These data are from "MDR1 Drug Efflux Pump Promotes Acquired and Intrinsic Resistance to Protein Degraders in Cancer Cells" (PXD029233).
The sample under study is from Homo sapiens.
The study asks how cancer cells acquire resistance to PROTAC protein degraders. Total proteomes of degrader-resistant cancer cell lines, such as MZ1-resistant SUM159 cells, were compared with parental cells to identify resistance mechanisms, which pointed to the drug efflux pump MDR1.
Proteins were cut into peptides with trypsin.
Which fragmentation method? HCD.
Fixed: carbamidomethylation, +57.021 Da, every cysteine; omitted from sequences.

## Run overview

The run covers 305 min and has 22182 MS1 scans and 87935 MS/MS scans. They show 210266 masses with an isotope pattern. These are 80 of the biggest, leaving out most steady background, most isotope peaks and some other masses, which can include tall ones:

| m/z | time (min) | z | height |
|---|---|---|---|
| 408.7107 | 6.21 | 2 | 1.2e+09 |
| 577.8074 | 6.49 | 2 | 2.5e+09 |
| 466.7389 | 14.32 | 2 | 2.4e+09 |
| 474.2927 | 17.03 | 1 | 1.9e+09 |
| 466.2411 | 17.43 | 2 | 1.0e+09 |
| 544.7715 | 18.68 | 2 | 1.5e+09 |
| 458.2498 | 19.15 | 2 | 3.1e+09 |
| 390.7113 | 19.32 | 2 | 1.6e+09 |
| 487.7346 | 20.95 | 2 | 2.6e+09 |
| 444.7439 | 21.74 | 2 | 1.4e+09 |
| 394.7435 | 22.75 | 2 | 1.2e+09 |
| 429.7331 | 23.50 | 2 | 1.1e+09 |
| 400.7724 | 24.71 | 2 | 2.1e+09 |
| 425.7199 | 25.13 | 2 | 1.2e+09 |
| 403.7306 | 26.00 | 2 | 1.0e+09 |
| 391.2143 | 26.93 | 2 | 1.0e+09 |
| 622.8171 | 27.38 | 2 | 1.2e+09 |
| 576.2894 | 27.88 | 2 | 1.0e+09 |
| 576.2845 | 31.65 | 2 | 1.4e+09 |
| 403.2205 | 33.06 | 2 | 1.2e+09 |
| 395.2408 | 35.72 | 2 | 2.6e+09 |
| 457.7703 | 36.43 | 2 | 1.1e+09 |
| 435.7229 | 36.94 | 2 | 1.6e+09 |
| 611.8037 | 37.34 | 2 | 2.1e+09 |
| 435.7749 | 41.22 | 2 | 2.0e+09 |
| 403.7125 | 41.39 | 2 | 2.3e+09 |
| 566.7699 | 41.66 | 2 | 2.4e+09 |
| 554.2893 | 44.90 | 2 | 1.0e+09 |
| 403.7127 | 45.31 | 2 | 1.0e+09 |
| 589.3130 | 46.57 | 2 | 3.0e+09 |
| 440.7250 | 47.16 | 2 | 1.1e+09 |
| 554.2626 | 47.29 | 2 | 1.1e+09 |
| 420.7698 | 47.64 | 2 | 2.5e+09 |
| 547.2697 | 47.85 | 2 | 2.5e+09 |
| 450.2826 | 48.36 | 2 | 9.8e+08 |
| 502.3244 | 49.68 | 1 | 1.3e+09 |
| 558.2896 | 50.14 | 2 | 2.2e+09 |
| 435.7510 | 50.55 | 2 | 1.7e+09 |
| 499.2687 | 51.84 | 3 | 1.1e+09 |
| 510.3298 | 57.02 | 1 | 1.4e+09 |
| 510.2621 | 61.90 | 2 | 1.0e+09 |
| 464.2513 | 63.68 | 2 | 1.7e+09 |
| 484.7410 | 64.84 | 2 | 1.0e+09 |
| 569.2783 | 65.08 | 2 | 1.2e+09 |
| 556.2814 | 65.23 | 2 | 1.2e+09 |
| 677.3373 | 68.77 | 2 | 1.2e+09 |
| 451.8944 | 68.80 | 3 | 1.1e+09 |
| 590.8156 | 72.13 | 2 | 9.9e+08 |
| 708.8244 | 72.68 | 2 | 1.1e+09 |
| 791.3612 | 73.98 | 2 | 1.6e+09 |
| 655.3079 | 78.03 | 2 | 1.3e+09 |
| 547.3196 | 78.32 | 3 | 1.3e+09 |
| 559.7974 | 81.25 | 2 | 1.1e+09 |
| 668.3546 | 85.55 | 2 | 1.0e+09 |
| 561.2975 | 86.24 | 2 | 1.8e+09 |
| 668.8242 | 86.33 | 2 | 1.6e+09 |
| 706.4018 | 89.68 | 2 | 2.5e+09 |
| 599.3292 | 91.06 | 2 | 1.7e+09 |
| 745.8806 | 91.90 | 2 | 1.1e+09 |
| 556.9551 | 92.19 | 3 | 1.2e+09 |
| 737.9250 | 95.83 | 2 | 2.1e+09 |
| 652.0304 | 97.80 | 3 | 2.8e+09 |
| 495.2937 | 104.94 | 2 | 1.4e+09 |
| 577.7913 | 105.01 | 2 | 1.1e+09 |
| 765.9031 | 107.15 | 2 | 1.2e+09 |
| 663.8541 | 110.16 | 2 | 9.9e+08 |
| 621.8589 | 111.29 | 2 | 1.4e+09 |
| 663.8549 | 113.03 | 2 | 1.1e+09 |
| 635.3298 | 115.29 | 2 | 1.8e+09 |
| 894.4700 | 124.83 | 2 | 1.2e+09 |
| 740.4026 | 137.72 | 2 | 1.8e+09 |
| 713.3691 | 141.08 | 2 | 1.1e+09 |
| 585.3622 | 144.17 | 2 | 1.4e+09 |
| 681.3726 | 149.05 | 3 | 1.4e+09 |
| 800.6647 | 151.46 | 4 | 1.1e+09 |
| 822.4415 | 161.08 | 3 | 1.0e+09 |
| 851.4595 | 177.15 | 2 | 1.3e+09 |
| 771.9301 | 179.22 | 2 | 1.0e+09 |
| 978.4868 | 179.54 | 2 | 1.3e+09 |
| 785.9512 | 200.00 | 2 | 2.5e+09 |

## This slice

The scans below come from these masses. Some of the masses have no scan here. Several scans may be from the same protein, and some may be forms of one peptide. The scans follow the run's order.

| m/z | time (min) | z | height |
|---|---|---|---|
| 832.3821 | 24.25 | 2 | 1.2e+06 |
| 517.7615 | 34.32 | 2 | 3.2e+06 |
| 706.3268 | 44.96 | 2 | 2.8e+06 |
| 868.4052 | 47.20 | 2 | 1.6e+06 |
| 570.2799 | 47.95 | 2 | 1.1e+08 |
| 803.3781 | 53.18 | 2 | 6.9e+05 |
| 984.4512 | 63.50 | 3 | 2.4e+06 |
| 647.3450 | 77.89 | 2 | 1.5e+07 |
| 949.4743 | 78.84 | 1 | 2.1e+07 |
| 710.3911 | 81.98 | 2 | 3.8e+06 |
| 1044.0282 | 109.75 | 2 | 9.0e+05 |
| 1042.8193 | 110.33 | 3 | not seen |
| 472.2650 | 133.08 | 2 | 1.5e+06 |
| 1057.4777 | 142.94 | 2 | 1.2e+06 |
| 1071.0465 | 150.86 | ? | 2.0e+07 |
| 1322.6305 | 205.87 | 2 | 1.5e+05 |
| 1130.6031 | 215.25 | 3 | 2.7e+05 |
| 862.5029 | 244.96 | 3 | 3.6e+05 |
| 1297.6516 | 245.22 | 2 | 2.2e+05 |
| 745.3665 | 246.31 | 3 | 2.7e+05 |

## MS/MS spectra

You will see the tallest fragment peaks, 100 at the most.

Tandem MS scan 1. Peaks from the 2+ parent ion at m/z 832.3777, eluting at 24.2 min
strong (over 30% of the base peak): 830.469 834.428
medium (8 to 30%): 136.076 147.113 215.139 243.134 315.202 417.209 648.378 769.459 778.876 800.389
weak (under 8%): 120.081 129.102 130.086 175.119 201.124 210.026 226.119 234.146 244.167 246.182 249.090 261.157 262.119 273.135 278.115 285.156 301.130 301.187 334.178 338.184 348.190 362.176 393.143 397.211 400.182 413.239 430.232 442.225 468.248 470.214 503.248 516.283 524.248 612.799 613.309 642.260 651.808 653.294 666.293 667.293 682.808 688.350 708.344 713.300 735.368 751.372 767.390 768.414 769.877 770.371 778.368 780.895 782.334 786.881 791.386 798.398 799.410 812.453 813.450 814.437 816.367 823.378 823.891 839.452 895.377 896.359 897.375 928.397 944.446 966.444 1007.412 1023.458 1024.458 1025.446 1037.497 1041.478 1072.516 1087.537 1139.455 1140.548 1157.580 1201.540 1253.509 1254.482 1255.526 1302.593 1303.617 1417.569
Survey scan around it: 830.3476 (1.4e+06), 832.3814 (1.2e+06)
Peptide call: M(+15.99)TITEQKYEGEYR
Reliability: 90%
From: ATP-binding cassette sub-family D member 3 (ABCD3, P28288)
Ions assigned: 800.389 prec-CH4SO^2, 136.076 imm. Y, 175.119 y1, 1302.593 y10, 816.367 y6, 338.184 y2, 249.090 b2, 823.378 prec-H2O^2, 1201.540 y9, 944.446 y7, 524.248 y4, 1072.516 y8, 362.176 b3, 653.294 y5, 651.808 y10^2, 708.344 y11^2, 334.178 a3

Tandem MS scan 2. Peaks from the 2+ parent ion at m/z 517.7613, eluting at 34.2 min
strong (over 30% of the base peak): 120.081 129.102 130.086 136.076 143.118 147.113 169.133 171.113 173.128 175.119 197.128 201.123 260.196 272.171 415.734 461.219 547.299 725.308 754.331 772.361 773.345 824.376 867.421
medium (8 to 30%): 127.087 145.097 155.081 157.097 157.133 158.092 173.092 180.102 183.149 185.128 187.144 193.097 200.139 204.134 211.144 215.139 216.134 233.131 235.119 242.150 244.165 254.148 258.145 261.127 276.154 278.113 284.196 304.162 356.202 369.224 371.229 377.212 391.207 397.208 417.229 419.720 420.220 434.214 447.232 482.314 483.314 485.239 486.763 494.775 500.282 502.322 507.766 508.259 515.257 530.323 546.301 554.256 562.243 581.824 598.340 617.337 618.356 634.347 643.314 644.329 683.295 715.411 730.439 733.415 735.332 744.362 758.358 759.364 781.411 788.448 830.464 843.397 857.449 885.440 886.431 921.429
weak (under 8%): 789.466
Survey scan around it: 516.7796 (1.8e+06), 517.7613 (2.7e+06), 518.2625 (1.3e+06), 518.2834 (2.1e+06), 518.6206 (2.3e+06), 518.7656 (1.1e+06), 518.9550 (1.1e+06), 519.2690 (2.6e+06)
Peptide call: IPVYEEER
Reliability: 90%
From: Metal transporter CNNM3 (CNNM3, Q8NE01)
Ions assigned: 725.308 y5, 461.219 y7^2, 175.119 y1, 136.076 imm. Y, 824.376 y6, 921.429 y7, 211.144 b2, 304.162 y2, 183.149 a2, 562.243 y4, 158.092 y1-NH3

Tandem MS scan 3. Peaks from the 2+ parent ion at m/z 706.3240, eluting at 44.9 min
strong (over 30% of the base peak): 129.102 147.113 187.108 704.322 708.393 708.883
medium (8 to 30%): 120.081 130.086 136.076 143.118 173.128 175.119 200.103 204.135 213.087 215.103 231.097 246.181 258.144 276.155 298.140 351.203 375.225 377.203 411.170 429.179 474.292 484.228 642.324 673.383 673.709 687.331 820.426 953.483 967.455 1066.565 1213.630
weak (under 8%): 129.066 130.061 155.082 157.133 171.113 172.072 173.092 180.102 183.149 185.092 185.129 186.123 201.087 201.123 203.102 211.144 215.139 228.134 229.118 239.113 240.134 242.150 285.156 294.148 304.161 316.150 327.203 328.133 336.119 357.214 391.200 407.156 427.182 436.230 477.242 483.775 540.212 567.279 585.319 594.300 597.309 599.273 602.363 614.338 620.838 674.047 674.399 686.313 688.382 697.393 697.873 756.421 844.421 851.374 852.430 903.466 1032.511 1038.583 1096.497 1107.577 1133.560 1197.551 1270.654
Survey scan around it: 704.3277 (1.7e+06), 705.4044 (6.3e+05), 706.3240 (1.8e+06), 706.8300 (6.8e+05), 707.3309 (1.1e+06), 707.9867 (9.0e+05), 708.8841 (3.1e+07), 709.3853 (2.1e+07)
Peptide call: DVTEM(+15.99)M(+15.99)AQVEVK
Reliability: 99%
From: Laminin subunit beta-1 (LAMB1, P07942)
Ions assigned: 147.113 y1, 129.102 y1-H2O, 187.108 a2, 673.383 y6, 130.086 y1-NH3, 246.181 y2, 215.103 b2, 967.455 y8, 375.225 y3, 820.426 y7, 484.228 y8^2, 474.292 y4, 298.140 b3-H2O, 357.214 y3-H2O, 316.150 b3, 599.273 y10^2, 1096.497 y9, 1197.551 y10, 567.279 y10-CH4SO^2, 756.421 y7-CH4SO, 585.319 y5-NH3, 427.182 b4-H2O

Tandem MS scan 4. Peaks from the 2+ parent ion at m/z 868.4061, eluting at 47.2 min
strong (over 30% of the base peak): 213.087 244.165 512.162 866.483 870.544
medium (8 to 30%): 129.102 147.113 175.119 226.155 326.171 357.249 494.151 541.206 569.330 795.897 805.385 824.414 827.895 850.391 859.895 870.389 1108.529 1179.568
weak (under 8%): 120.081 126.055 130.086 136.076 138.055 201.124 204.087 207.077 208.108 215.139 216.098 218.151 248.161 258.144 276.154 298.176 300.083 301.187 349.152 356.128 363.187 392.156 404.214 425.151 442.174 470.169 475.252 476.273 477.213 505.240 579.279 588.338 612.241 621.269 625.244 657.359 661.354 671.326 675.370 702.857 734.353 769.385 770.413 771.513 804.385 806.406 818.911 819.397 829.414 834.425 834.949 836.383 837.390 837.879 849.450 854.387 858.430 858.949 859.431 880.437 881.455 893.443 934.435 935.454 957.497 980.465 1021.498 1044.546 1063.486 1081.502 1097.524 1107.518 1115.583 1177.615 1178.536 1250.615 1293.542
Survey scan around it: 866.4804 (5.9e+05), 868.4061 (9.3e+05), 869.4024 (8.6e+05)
Peptide call: KEPPGYEEAM(+15.99)SQQPK at M+1
Reliability: 99%
From: Myocardin-related transcription factor A (MRTFA, Q969V6)
Ions assigned: 244.165 y2, 129.102 y1-H2O, 147.113 y1, 226.155 y2-H2O, 805.385 y7, 734.353 y6, 130.086 y1-NH3, 934.435 y8, 258.144 b2, 1063.486 y9, 136.076 imm. Y

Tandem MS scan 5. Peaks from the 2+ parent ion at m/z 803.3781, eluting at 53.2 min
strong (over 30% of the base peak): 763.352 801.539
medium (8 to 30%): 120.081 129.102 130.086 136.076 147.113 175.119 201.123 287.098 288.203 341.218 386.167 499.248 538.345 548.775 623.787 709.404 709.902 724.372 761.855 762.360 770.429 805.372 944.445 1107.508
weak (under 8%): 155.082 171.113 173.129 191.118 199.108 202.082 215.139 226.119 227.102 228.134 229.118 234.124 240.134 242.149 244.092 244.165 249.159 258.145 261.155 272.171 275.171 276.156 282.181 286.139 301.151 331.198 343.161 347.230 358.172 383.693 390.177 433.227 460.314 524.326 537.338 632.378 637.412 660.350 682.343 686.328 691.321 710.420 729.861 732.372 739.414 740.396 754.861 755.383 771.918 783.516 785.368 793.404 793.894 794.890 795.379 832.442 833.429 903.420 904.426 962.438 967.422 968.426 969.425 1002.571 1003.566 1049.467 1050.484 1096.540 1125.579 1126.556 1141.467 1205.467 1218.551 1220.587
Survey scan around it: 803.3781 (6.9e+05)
Peptide call: (+43.01)-DQVIYPDGREDQK
Reliability: 85%
From: ATP-binding cassette sub-family D member 3 (ABCD3, P28288)
Ions assigned: 386.167 b3, 287.098 b2, 129.102 y1-H2O, 944.445 y8, 147.113 y1, 1107.508 y9, 724.372 y12^2, 341.218 internal QVI, 136.076 imm. Y, 499.248 b4, 130.086 y1-NH3, 1220.587 y10, 258.145 y2-NH3, 732.372 y6, 358.172 a3, 275.171 y2

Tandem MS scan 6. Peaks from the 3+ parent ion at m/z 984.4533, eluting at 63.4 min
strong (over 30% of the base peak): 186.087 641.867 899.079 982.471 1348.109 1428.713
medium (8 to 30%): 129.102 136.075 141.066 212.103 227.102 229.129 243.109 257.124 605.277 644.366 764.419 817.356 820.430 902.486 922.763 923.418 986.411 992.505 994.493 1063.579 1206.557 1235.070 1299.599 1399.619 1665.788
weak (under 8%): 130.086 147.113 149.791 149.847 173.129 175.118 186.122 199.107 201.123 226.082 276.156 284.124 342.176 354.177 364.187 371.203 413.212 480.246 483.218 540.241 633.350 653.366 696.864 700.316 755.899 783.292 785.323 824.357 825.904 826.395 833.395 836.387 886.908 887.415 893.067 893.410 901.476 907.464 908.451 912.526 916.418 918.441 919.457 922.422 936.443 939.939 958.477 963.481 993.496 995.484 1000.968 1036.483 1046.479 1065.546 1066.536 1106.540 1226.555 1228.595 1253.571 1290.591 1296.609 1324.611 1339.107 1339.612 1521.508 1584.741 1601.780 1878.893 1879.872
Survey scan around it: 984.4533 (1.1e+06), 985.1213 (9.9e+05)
Peptide call: GGAAPEGPNEAEVTSGKPEQEVPDAEEEK
Reliability: 99%
From: Nuclear autoantigenic sperm protein (NASP, P49321)
Ions assigned: 186.087 b3, 1348.109 y25^2, 229.129 a4, 817.356 y7, 257.124 b4, 1235.070 y23^2, 1399.619 y12, 129.102 y1-H2O, 1206.557 y22^2, 1299.599 y24^2, 605.277 y5, 147.113 y1, 1339.612 y25-NH3^2, 916.418 y8, 1036.483 y19^2, 483.218 b6, 284.124 internal PEG, 887.415 y16^2 13C, 936.443 y17^2, 700.316 y12^2, 540.241 b7, 886.908 y16^2, 276.156 y2, 354.177 b5, 1000.968 y18^2, 836.387 y15^2, 130.086 y1-NH3, 1290.591 y24-H2O^2, 1226.555 y23-NH3^2, 1339.107 y25-H2O^2, 1584.741 y14

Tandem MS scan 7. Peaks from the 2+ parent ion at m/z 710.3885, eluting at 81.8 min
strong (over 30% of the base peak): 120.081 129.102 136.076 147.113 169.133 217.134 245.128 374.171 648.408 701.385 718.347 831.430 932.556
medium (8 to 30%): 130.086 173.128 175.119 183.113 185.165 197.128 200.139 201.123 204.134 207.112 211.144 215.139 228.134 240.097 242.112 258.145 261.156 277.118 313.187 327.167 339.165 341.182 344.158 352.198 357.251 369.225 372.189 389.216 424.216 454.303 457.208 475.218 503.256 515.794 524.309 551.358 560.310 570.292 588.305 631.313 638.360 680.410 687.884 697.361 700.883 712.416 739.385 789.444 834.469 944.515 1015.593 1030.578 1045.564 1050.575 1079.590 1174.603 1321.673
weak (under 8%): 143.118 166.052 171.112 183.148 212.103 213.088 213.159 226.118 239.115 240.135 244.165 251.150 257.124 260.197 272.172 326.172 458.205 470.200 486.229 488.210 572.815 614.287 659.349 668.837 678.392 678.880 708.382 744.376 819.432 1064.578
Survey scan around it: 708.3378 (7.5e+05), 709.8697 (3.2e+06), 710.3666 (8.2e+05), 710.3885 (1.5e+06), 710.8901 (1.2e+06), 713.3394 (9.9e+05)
Peptide call: SGPVM(+15.99)GGGLPPPPIK
Reliability: 99%
From: YTH domain-containing family protein 1 (YTHDF1, Q9BYJ9)
Ions assigned: 648.408 y6, 129.102 y1-H2O, 147.113 y1, 701.385 prec-H2O^2, 932.556 y10, 638.360 y13^2, 313.187 a4, 130.086 y1-NH3, 454.303 y4, 242.112 b3, 1079.590 y11, 551.358 y5, 341.182 b4, 1015.593 y11-CH4SO, 424.216 b5-CH4SO, 357.251 y3, 260.197 y2, 678.392 prec-CH4SO^2

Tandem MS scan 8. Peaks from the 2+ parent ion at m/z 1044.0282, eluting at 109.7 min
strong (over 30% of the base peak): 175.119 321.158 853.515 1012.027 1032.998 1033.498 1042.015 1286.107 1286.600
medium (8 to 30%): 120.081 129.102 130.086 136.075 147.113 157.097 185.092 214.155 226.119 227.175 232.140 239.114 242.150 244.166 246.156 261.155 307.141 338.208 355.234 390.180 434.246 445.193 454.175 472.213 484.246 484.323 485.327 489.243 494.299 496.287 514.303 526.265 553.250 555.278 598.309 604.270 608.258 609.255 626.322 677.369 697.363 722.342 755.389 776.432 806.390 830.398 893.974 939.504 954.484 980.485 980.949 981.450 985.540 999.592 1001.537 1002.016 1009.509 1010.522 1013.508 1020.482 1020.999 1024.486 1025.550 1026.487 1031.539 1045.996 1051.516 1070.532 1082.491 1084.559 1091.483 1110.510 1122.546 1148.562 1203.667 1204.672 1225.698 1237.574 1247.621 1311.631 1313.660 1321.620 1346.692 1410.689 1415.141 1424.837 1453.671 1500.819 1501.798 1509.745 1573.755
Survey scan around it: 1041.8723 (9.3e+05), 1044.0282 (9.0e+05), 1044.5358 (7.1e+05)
Peptide call: KGNTLYVYGEDM(+15.99)TPTLLR
Reliability: 90%
From: Negative elongation factor E (NELFE, P18615)
Ions assigned: 1012.027 prec-CH4SO^2, 175.119 y1, 1311.631 y11, 776.432 b7, 1148.562 y10, 1410.689 y12, 677.369 b6, 1573.755 y13, 514.303 b5, 136.075 imm. Y, 939.504 b8, 1346.692 y12-CH4SO, 484.323 y4-H2O, 496.287 b5-H2O

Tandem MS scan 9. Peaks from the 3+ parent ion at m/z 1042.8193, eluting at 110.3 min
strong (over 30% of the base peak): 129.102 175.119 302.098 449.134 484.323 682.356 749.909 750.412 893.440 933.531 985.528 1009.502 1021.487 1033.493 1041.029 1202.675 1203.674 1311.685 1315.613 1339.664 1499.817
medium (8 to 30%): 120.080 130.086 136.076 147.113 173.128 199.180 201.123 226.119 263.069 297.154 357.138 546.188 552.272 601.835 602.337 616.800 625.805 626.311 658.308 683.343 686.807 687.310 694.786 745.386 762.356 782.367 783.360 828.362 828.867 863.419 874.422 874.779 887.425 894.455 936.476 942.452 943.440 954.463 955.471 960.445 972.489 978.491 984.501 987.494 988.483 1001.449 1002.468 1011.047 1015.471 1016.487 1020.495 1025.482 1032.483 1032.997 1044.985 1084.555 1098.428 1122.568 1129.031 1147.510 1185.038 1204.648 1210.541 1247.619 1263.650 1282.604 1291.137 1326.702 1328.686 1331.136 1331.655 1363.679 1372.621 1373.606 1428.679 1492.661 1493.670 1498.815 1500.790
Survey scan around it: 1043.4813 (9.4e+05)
Peptide call: ADDM(+15.99)PPVQGTVAEHSFLPAEQQGSEDNLK
Reliability: 90%
From: Biorientation of chromosomes in cell division protein 1-like 1 (BOD1L1, Q8NFC6)
Ions assigned: 1339.664 y25^2, 1315.613 y12, 302.098 b3, 449.134 b4, 1021.487 prec-CH4SO^3, 129.102 y1-H2O, 1291.137 y24^2, 658.308 y12^2, 147.113 y1, 1129.031 y21^2, 1331.136 y25-NH3^2, 120.080 imm. F, 1428.679 y13, 762.356 y7, 130.086 y1-NH3, 942.452 y26^3, 1001.449 y9-NH3, 546.188 b5, 1147.510 y10, 1282.604 y24-NH3^2

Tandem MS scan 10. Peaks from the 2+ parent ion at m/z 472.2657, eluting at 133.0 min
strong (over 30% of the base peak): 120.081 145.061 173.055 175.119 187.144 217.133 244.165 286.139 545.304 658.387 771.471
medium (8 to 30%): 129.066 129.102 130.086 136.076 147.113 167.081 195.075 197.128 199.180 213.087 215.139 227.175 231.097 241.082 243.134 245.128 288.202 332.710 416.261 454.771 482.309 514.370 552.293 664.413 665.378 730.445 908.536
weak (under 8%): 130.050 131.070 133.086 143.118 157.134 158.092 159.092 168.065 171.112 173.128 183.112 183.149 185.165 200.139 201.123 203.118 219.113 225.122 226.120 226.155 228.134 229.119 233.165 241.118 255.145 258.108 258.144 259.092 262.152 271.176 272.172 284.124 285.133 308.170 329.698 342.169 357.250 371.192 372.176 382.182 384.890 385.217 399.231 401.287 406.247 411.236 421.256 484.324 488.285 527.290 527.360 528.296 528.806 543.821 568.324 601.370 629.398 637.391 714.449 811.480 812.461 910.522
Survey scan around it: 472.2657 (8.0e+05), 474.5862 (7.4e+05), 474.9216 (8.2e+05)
Peptide call: DGLLGAELR
Reliability: 99%
From: Growth/differentiation factor 5 (GDF5, P43026)
Ions assigned: 173.055 b2, 545.304 y5, 658.387 y6, 771.471 y7, 286.139 b3, 175.119 y1, 145.061 a2, 288.202 y2, 258.144 a3, 158.092 y1-NH3, 271.176 y2-NH3, 371.192 internal LGAE, 329.698 y6^2, 258.108 internal GAE, 488.285 y4

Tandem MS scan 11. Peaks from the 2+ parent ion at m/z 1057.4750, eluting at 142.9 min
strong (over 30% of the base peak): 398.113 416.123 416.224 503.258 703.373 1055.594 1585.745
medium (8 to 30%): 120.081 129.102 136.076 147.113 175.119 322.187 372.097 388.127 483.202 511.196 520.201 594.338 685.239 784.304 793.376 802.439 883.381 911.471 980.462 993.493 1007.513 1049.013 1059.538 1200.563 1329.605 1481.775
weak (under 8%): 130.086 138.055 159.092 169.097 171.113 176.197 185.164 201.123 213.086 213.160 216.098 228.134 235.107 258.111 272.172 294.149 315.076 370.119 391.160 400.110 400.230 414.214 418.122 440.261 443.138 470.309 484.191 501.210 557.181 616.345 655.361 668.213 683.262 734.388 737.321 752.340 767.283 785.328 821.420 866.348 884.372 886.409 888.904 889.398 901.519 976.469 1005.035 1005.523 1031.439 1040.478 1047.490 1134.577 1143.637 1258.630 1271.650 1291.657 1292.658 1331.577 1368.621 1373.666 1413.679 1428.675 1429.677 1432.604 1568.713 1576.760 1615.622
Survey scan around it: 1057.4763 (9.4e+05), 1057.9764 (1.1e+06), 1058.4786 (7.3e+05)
Peptide call: CGN(-17.03)TIPDDDNQVVSLSPGSR
Reliability: 70%
From: Laminin subunit beta-1 (LAMB1, P07942), if the peptide is right
Ions assigned: 398.113 b4-H2O, 1585.745 y15, 416.123 b4, 503.258 y5, 416.224 y4, 703.373 y7, 793.376 y15^2, 802.439 y8, 175.119 y1, 511.196 b5-H2O, 685.239 internal PDDDNQ, 388.127 a4, 901.519 y9, 315.076 b3, 1373.666 y13, 616.345 y6, 557.181 internal PDDDN, 201.123 internal SL, 1258.630 y12, 1568.713 y15-NH3, 443.138 internal PDDD, 228.134 internal QV, 213.086 internal PD

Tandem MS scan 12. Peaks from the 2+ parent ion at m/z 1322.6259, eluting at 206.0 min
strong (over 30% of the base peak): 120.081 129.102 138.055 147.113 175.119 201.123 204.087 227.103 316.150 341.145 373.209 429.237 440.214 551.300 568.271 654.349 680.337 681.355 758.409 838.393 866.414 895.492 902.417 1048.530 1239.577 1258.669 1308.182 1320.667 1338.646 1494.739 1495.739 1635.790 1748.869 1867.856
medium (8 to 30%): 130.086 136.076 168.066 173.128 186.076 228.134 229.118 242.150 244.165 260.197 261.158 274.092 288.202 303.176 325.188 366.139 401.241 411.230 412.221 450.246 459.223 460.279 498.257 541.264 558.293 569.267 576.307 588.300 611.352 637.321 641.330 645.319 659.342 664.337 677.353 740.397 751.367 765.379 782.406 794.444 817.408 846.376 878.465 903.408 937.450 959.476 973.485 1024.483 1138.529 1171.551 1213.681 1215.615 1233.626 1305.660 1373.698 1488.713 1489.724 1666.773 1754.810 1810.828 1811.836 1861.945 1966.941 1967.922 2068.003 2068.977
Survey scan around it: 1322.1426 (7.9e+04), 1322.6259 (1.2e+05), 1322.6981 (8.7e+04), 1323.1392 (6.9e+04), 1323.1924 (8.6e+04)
Peptide call: SLDIFTVGGSGDGVVTNSAWETFQR at M+1
Reliability: 90%
From: Laminin subunit beta-1 (LAMB1, P07942)
Ions assigned: 316.150 b3, 1867.856 y18, 175.119 y1, 1239.577 y10, 551.300 y4, 1338.646 y11, 201.123 b2, 680.337 y5, 429.237 b4, 120.081 imm. F, 866.414 y6, 758.409 b7-H2O, 1495.739 y13 13C, 1494.739 y13, 1811.836 y17 13C, 558.293 b5-H2O, 659.342 b6-H2O, 303.176 y2, 401.241 a4, 450.246 y3, 1138.529 y9, 1024.483 y8, 1810.828 y17, 937.450 y7, 1666.773 y15, 576.307 b5, 677.353 b6, 959.476 b10-H2O, 173.128 a2, 411.230 b4-H2O, 2068.003 y20, 1966.941 y19

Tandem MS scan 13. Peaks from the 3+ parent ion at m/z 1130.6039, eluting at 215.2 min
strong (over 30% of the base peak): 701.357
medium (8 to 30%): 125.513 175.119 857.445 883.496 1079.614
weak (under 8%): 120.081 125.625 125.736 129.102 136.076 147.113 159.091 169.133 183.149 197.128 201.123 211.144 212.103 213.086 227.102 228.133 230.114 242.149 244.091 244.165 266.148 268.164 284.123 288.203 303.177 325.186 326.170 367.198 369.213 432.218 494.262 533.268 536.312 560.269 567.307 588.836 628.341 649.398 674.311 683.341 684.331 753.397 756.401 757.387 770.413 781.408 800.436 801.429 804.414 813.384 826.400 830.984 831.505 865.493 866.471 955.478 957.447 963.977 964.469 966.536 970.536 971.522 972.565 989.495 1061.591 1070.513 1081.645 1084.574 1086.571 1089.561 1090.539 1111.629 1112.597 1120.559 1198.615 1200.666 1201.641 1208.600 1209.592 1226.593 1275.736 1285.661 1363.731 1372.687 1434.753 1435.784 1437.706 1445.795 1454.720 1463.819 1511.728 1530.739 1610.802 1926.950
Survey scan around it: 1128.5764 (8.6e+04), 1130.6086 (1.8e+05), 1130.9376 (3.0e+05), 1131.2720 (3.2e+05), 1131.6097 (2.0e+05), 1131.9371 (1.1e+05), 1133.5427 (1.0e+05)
Peptide call: IPLPLDSFPVPVSTPEGLGTSSNNLGVPATEQR
Reliability: 90%
From: Centrosomal protein of 78 kDa (CEP78, Q5JTW2)
Ions assigned: 701.357 y6, 1079.614 b10, 857.445 y8, 175.119 y1, 883.496 b8, 303.177 y2, 120.081 imm. F, 533.268 y4, 1275.736 b12, 800.436 y7, 1463.819 b14, 1530.739 y15, 1372.687 y13, 197.128 internal PV, 284.123 internal PEG, 432.218 y3, 963.977 y19^2, 169.133 internal PV-CO, 1084.574 y10, 227.102 internal PE, 1198.615 y11, 1445.795 b14-H2O, 211.144 b2, 326.170 internal PLD, 1285.661 y12, 970.536 y9, 955.478 y19-NH3^2, 865.493 b8-H2O, 649.398 b6, 684.331 y6-NH3, 560.269 internal PLDSF, 183.149 a2, 683.341 y6-H2O, 369.213 internal VPAT, 228.133 internal NL, 1061.591 b10-H2O, 325.186 internal GVPA, 268.164 internal VPA, 1926.950 y19

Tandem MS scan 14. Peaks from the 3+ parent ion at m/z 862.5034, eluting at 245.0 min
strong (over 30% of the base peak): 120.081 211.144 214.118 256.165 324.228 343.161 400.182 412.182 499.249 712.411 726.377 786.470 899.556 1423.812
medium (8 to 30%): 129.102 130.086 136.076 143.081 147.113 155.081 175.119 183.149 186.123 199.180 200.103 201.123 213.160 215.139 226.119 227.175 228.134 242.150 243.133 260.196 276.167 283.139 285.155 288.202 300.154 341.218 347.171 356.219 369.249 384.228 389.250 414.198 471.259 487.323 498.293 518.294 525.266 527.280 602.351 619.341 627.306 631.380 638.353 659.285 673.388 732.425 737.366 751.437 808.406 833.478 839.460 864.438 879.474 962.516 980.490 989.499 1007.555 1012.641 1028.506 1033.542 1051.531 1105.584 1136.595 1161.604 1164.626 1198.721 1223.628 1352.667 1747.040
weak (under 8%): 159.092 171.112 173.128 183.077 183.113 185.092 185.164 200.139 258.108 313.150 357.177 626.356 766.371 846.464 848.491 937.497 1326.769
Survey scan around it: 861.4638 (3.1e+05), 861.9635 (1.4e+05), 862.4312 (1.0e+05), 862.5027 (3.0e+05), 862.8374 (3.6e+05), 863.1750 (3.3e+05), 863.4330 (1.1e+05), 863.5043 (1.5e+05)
Peptide call: (+43.01)-GIEGVQVIPLIPGAGEIIIADNIIK
Reliability: 90%
From: ATP-binding cassette sub-family D member 3 (ABCD3, P28288)
Ions assigned: 400.182 b4, 499.249 b5, 712.411 y14^2, 726.377 b7, 1423.812 y14, 343.161 b3, 214.118 b2, 899.556 y8, 786.470 y7, 324.228 internal IPL, 412.182 internal PGAGE, 147.113 y1, 673.388 y6, 525.266 internal PGAGEI, 300.154 internal IEG, 627.306 b6, 226.119 internal PGA, 341.218 internal QVI, 839.460 b8, 129.102 y1-H2O, 602.351 y5, 1012.641 y9, 414.198 internal EGVQ, 260.196 y2, 130.086 y1-NH3, 186.123 a2, 356.219 internal EII, 487.323 y4, 285.155 internal GVQ, 471.259 a5, 1747.040 y17, 283.139 internal PGAG, 1326.769 y13, 258.108 internal AGE

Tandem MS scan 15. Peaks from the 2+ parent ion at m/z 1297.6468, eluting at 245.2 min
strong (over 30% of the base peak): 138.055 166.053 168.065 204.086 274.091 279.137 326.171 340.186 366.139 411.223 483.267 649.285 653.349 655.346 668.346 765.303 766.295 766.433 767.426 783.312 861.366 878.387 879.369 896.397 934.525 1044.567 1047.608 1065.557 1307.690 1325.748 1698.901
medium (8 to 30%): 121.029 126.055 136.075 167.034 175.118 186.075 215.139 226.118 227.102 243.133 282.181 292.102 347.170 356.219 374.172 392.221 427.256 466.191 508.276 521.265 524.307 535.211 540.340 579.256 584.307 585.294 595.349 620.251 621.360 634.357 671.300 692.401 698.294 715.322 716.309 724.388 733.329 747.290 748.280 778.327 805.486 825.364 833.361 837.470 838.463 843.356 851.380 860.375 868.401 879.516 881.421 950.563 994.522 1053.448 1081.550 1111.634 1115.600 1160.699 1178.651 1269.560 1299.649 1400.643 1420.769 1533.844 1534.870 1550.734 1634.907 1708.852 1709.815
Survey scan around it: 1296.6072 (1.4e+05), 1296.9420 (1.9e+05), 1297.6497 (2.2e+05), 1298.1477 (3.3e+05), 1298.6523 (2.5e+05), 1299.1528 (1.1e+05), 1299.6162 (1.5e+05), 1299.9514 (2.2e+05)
Peptide call: YTNSSTEIPEFPIAPEIALELLM(+15.99)
Reliability: 99%
From: Elongin-C (ELOC, Q15369)
Ions assigned: 279.137 y2, 166.053 y1, 879.369 b8-NH3, 896.397 b8, 655.346 internal PEFPIA, 1698.901 y15, 1044.567 y9, 878.387 b8-H2O, 1325.748 y12, 653.349 internal PEIALE, 783.312 b7, 411.223 internal IAPE, 340.186 internal EIP, 766.295 b7-NH3, 765.303 b7-H2O, 392.221 y3, 1269.560 b11, 524.307 internal PEIAL, 374.172 internal PEF, 1550.734 b14, 584.307 internal PEFPI, 621.360 internal PIAPEI, 136.075 imm. Y, 1115.600 y10, 427.256 internal EIAL, 356.219 internal LEL, 215.139 y2-CH4SO, 868.401 a8, 466.191 b4, 1634.907 y15-CH4SO, 508.276 internal PIAPE, 521.265 y4, 282.181 internal PIA, 535.211 b5-H2O

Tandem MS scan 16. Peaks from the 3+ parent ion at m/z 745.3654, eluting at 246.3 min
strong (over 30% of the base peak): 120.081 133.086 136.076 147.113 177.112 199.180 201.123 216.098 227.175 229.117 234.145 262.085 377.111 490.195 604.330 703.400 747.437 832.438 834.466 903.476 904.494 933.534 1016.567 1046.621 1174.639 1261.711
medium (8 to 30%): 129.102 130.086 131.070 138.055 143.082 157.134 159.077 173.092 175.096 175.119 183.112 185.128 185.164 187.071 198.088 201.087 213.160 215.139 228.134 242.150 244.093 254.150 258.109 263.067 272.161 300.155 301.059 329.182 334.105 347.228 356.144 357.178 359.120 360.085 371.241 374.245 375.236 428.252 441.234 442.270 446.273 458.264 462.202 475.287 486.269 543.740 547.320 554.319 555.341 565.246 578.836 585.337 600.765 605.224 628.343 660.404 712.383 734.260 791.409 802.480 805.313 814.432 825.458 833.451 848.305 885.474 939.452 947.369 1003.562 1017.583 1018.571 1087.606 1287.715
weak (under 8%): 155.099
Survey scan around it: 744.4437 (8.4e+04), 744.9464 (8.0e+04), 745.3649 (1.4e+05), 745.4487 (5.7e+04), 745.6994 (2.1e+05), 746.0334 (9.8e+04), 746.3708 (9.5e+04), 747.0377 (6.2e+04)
Peptide call: (+43.01)-AM(+15.99)DLDQDVLSALAEVEQLSK
Reliability: 90%
From: Laminin subunit beta-1 (LAMB1, P07942)
Ions assigned: 903.476 y8, 377.111 b3, 262.085 b2, 832.438 y7, 703.400 y6, 1016.567 y9, 234.145 y2, 604.330 y5, 1174.639 y11, 147.113 y1, 490.195 b4, 129.102 y1-H2O, 329.182 internal QLS, 475.287 y4, 848.305 b7, 347.228 y3, 1287.715 y12, 359.120 internal DQD, 1087.606 y10, 357.178 internal LDQ, 130.086 y1-NH3, 947.369 b8, 198.088 b2-CH4SO, 254.150 internal LSA-H2O, 605.224 b5, 458.264 y4-NH3, 272.161 internal LSA, 885.474 y8-H2O, 462.202 a4, 814.432 y7-H2O, 300.155 internal AEV

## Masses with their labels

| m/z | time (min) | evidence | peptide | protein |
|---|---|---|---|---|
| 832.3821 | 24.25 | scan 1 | M(+15.99)TITEQKYEGEYR | ABCD3 |
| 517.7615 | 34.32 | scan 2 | IPVYEEER | CNNM3 |
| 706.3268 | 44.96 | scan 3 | DVTEM(+15.99)M(+15.99)AQVEVK | LAMB1 |
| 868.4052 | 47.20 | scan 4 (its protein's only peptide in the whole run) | KEPPGYEEAM(+15.99)SQQPK at M+1 | MRTFA (rests on one peptide) |
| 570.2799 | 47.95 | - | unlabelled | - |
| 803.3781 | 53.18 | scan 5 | (+43.01)-DQVIYPDGREDQK | ABCD3 |
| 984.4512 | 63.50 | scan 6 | GGAAPEGPNEAEVTSGKPEQEVPDAEEEK | NASP |
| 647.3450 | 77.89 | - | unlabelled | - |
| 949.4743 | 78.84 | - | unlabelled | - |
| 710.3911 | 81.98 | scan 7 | SGPVM(+15.99)GGGLPPPPIK | YTHDF1 |
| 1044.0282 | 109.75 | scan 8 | KGNTLYVYGEDM(+15.99)TPTLLR | NELFE |
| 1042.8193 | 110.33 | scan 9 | ADDM(+15.99)PPVQGTVAEHSFLPAEQQGSEDNLK | BOD1L1 |
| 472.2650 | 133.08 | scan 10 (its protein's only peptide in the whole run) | DGLLGAELR | GDF5 (rests on one peptide) |
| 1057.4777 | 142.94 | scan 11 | CGN(-17.03)TIPDDDNQVVSLSPGSR (uncertain) | LAMB1, if the peptide is right |
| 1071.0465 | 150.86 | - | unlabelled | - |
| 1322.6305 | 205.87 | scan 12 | SLDIFTVGGSGDGVVTNSAWETFQR at M+1 | LAMB1 |
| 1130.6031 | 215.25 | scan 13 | IPLPLDSFPVPVSTPEGLGTSSNNLGVPATEQR | CEP78 |
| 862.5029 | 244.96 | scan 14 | (+43.01)-GIEGVQVIPLIPGAGEIIIADNIIK | ABCD3 |
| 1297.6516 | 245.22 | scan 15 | YTNSSTEIPEFPIAPEIALELLM(+15.99) | ELOC |
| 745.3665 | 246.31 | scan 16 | (+43.01)-AM(+15.99)DLDQDVLSALAEVEQLSK | LAMB1 |

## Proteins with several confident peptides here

- Scans 1, 5 and 14: 3 peptides of ATP-binding cassette sub-family D member 3 (ABCD3, P28288). These scans cover residues 254-266, 417-441 and 521-533 of its 659 residues.
- Scans 3, 12 and 16: 3 peptides of Laminin subunit beta-1 (LAMB1, P07942). These scans cover residues 712-736, 1259-1270 and 1444-1463 of its 1786 residues. Scan 11 may belong here too.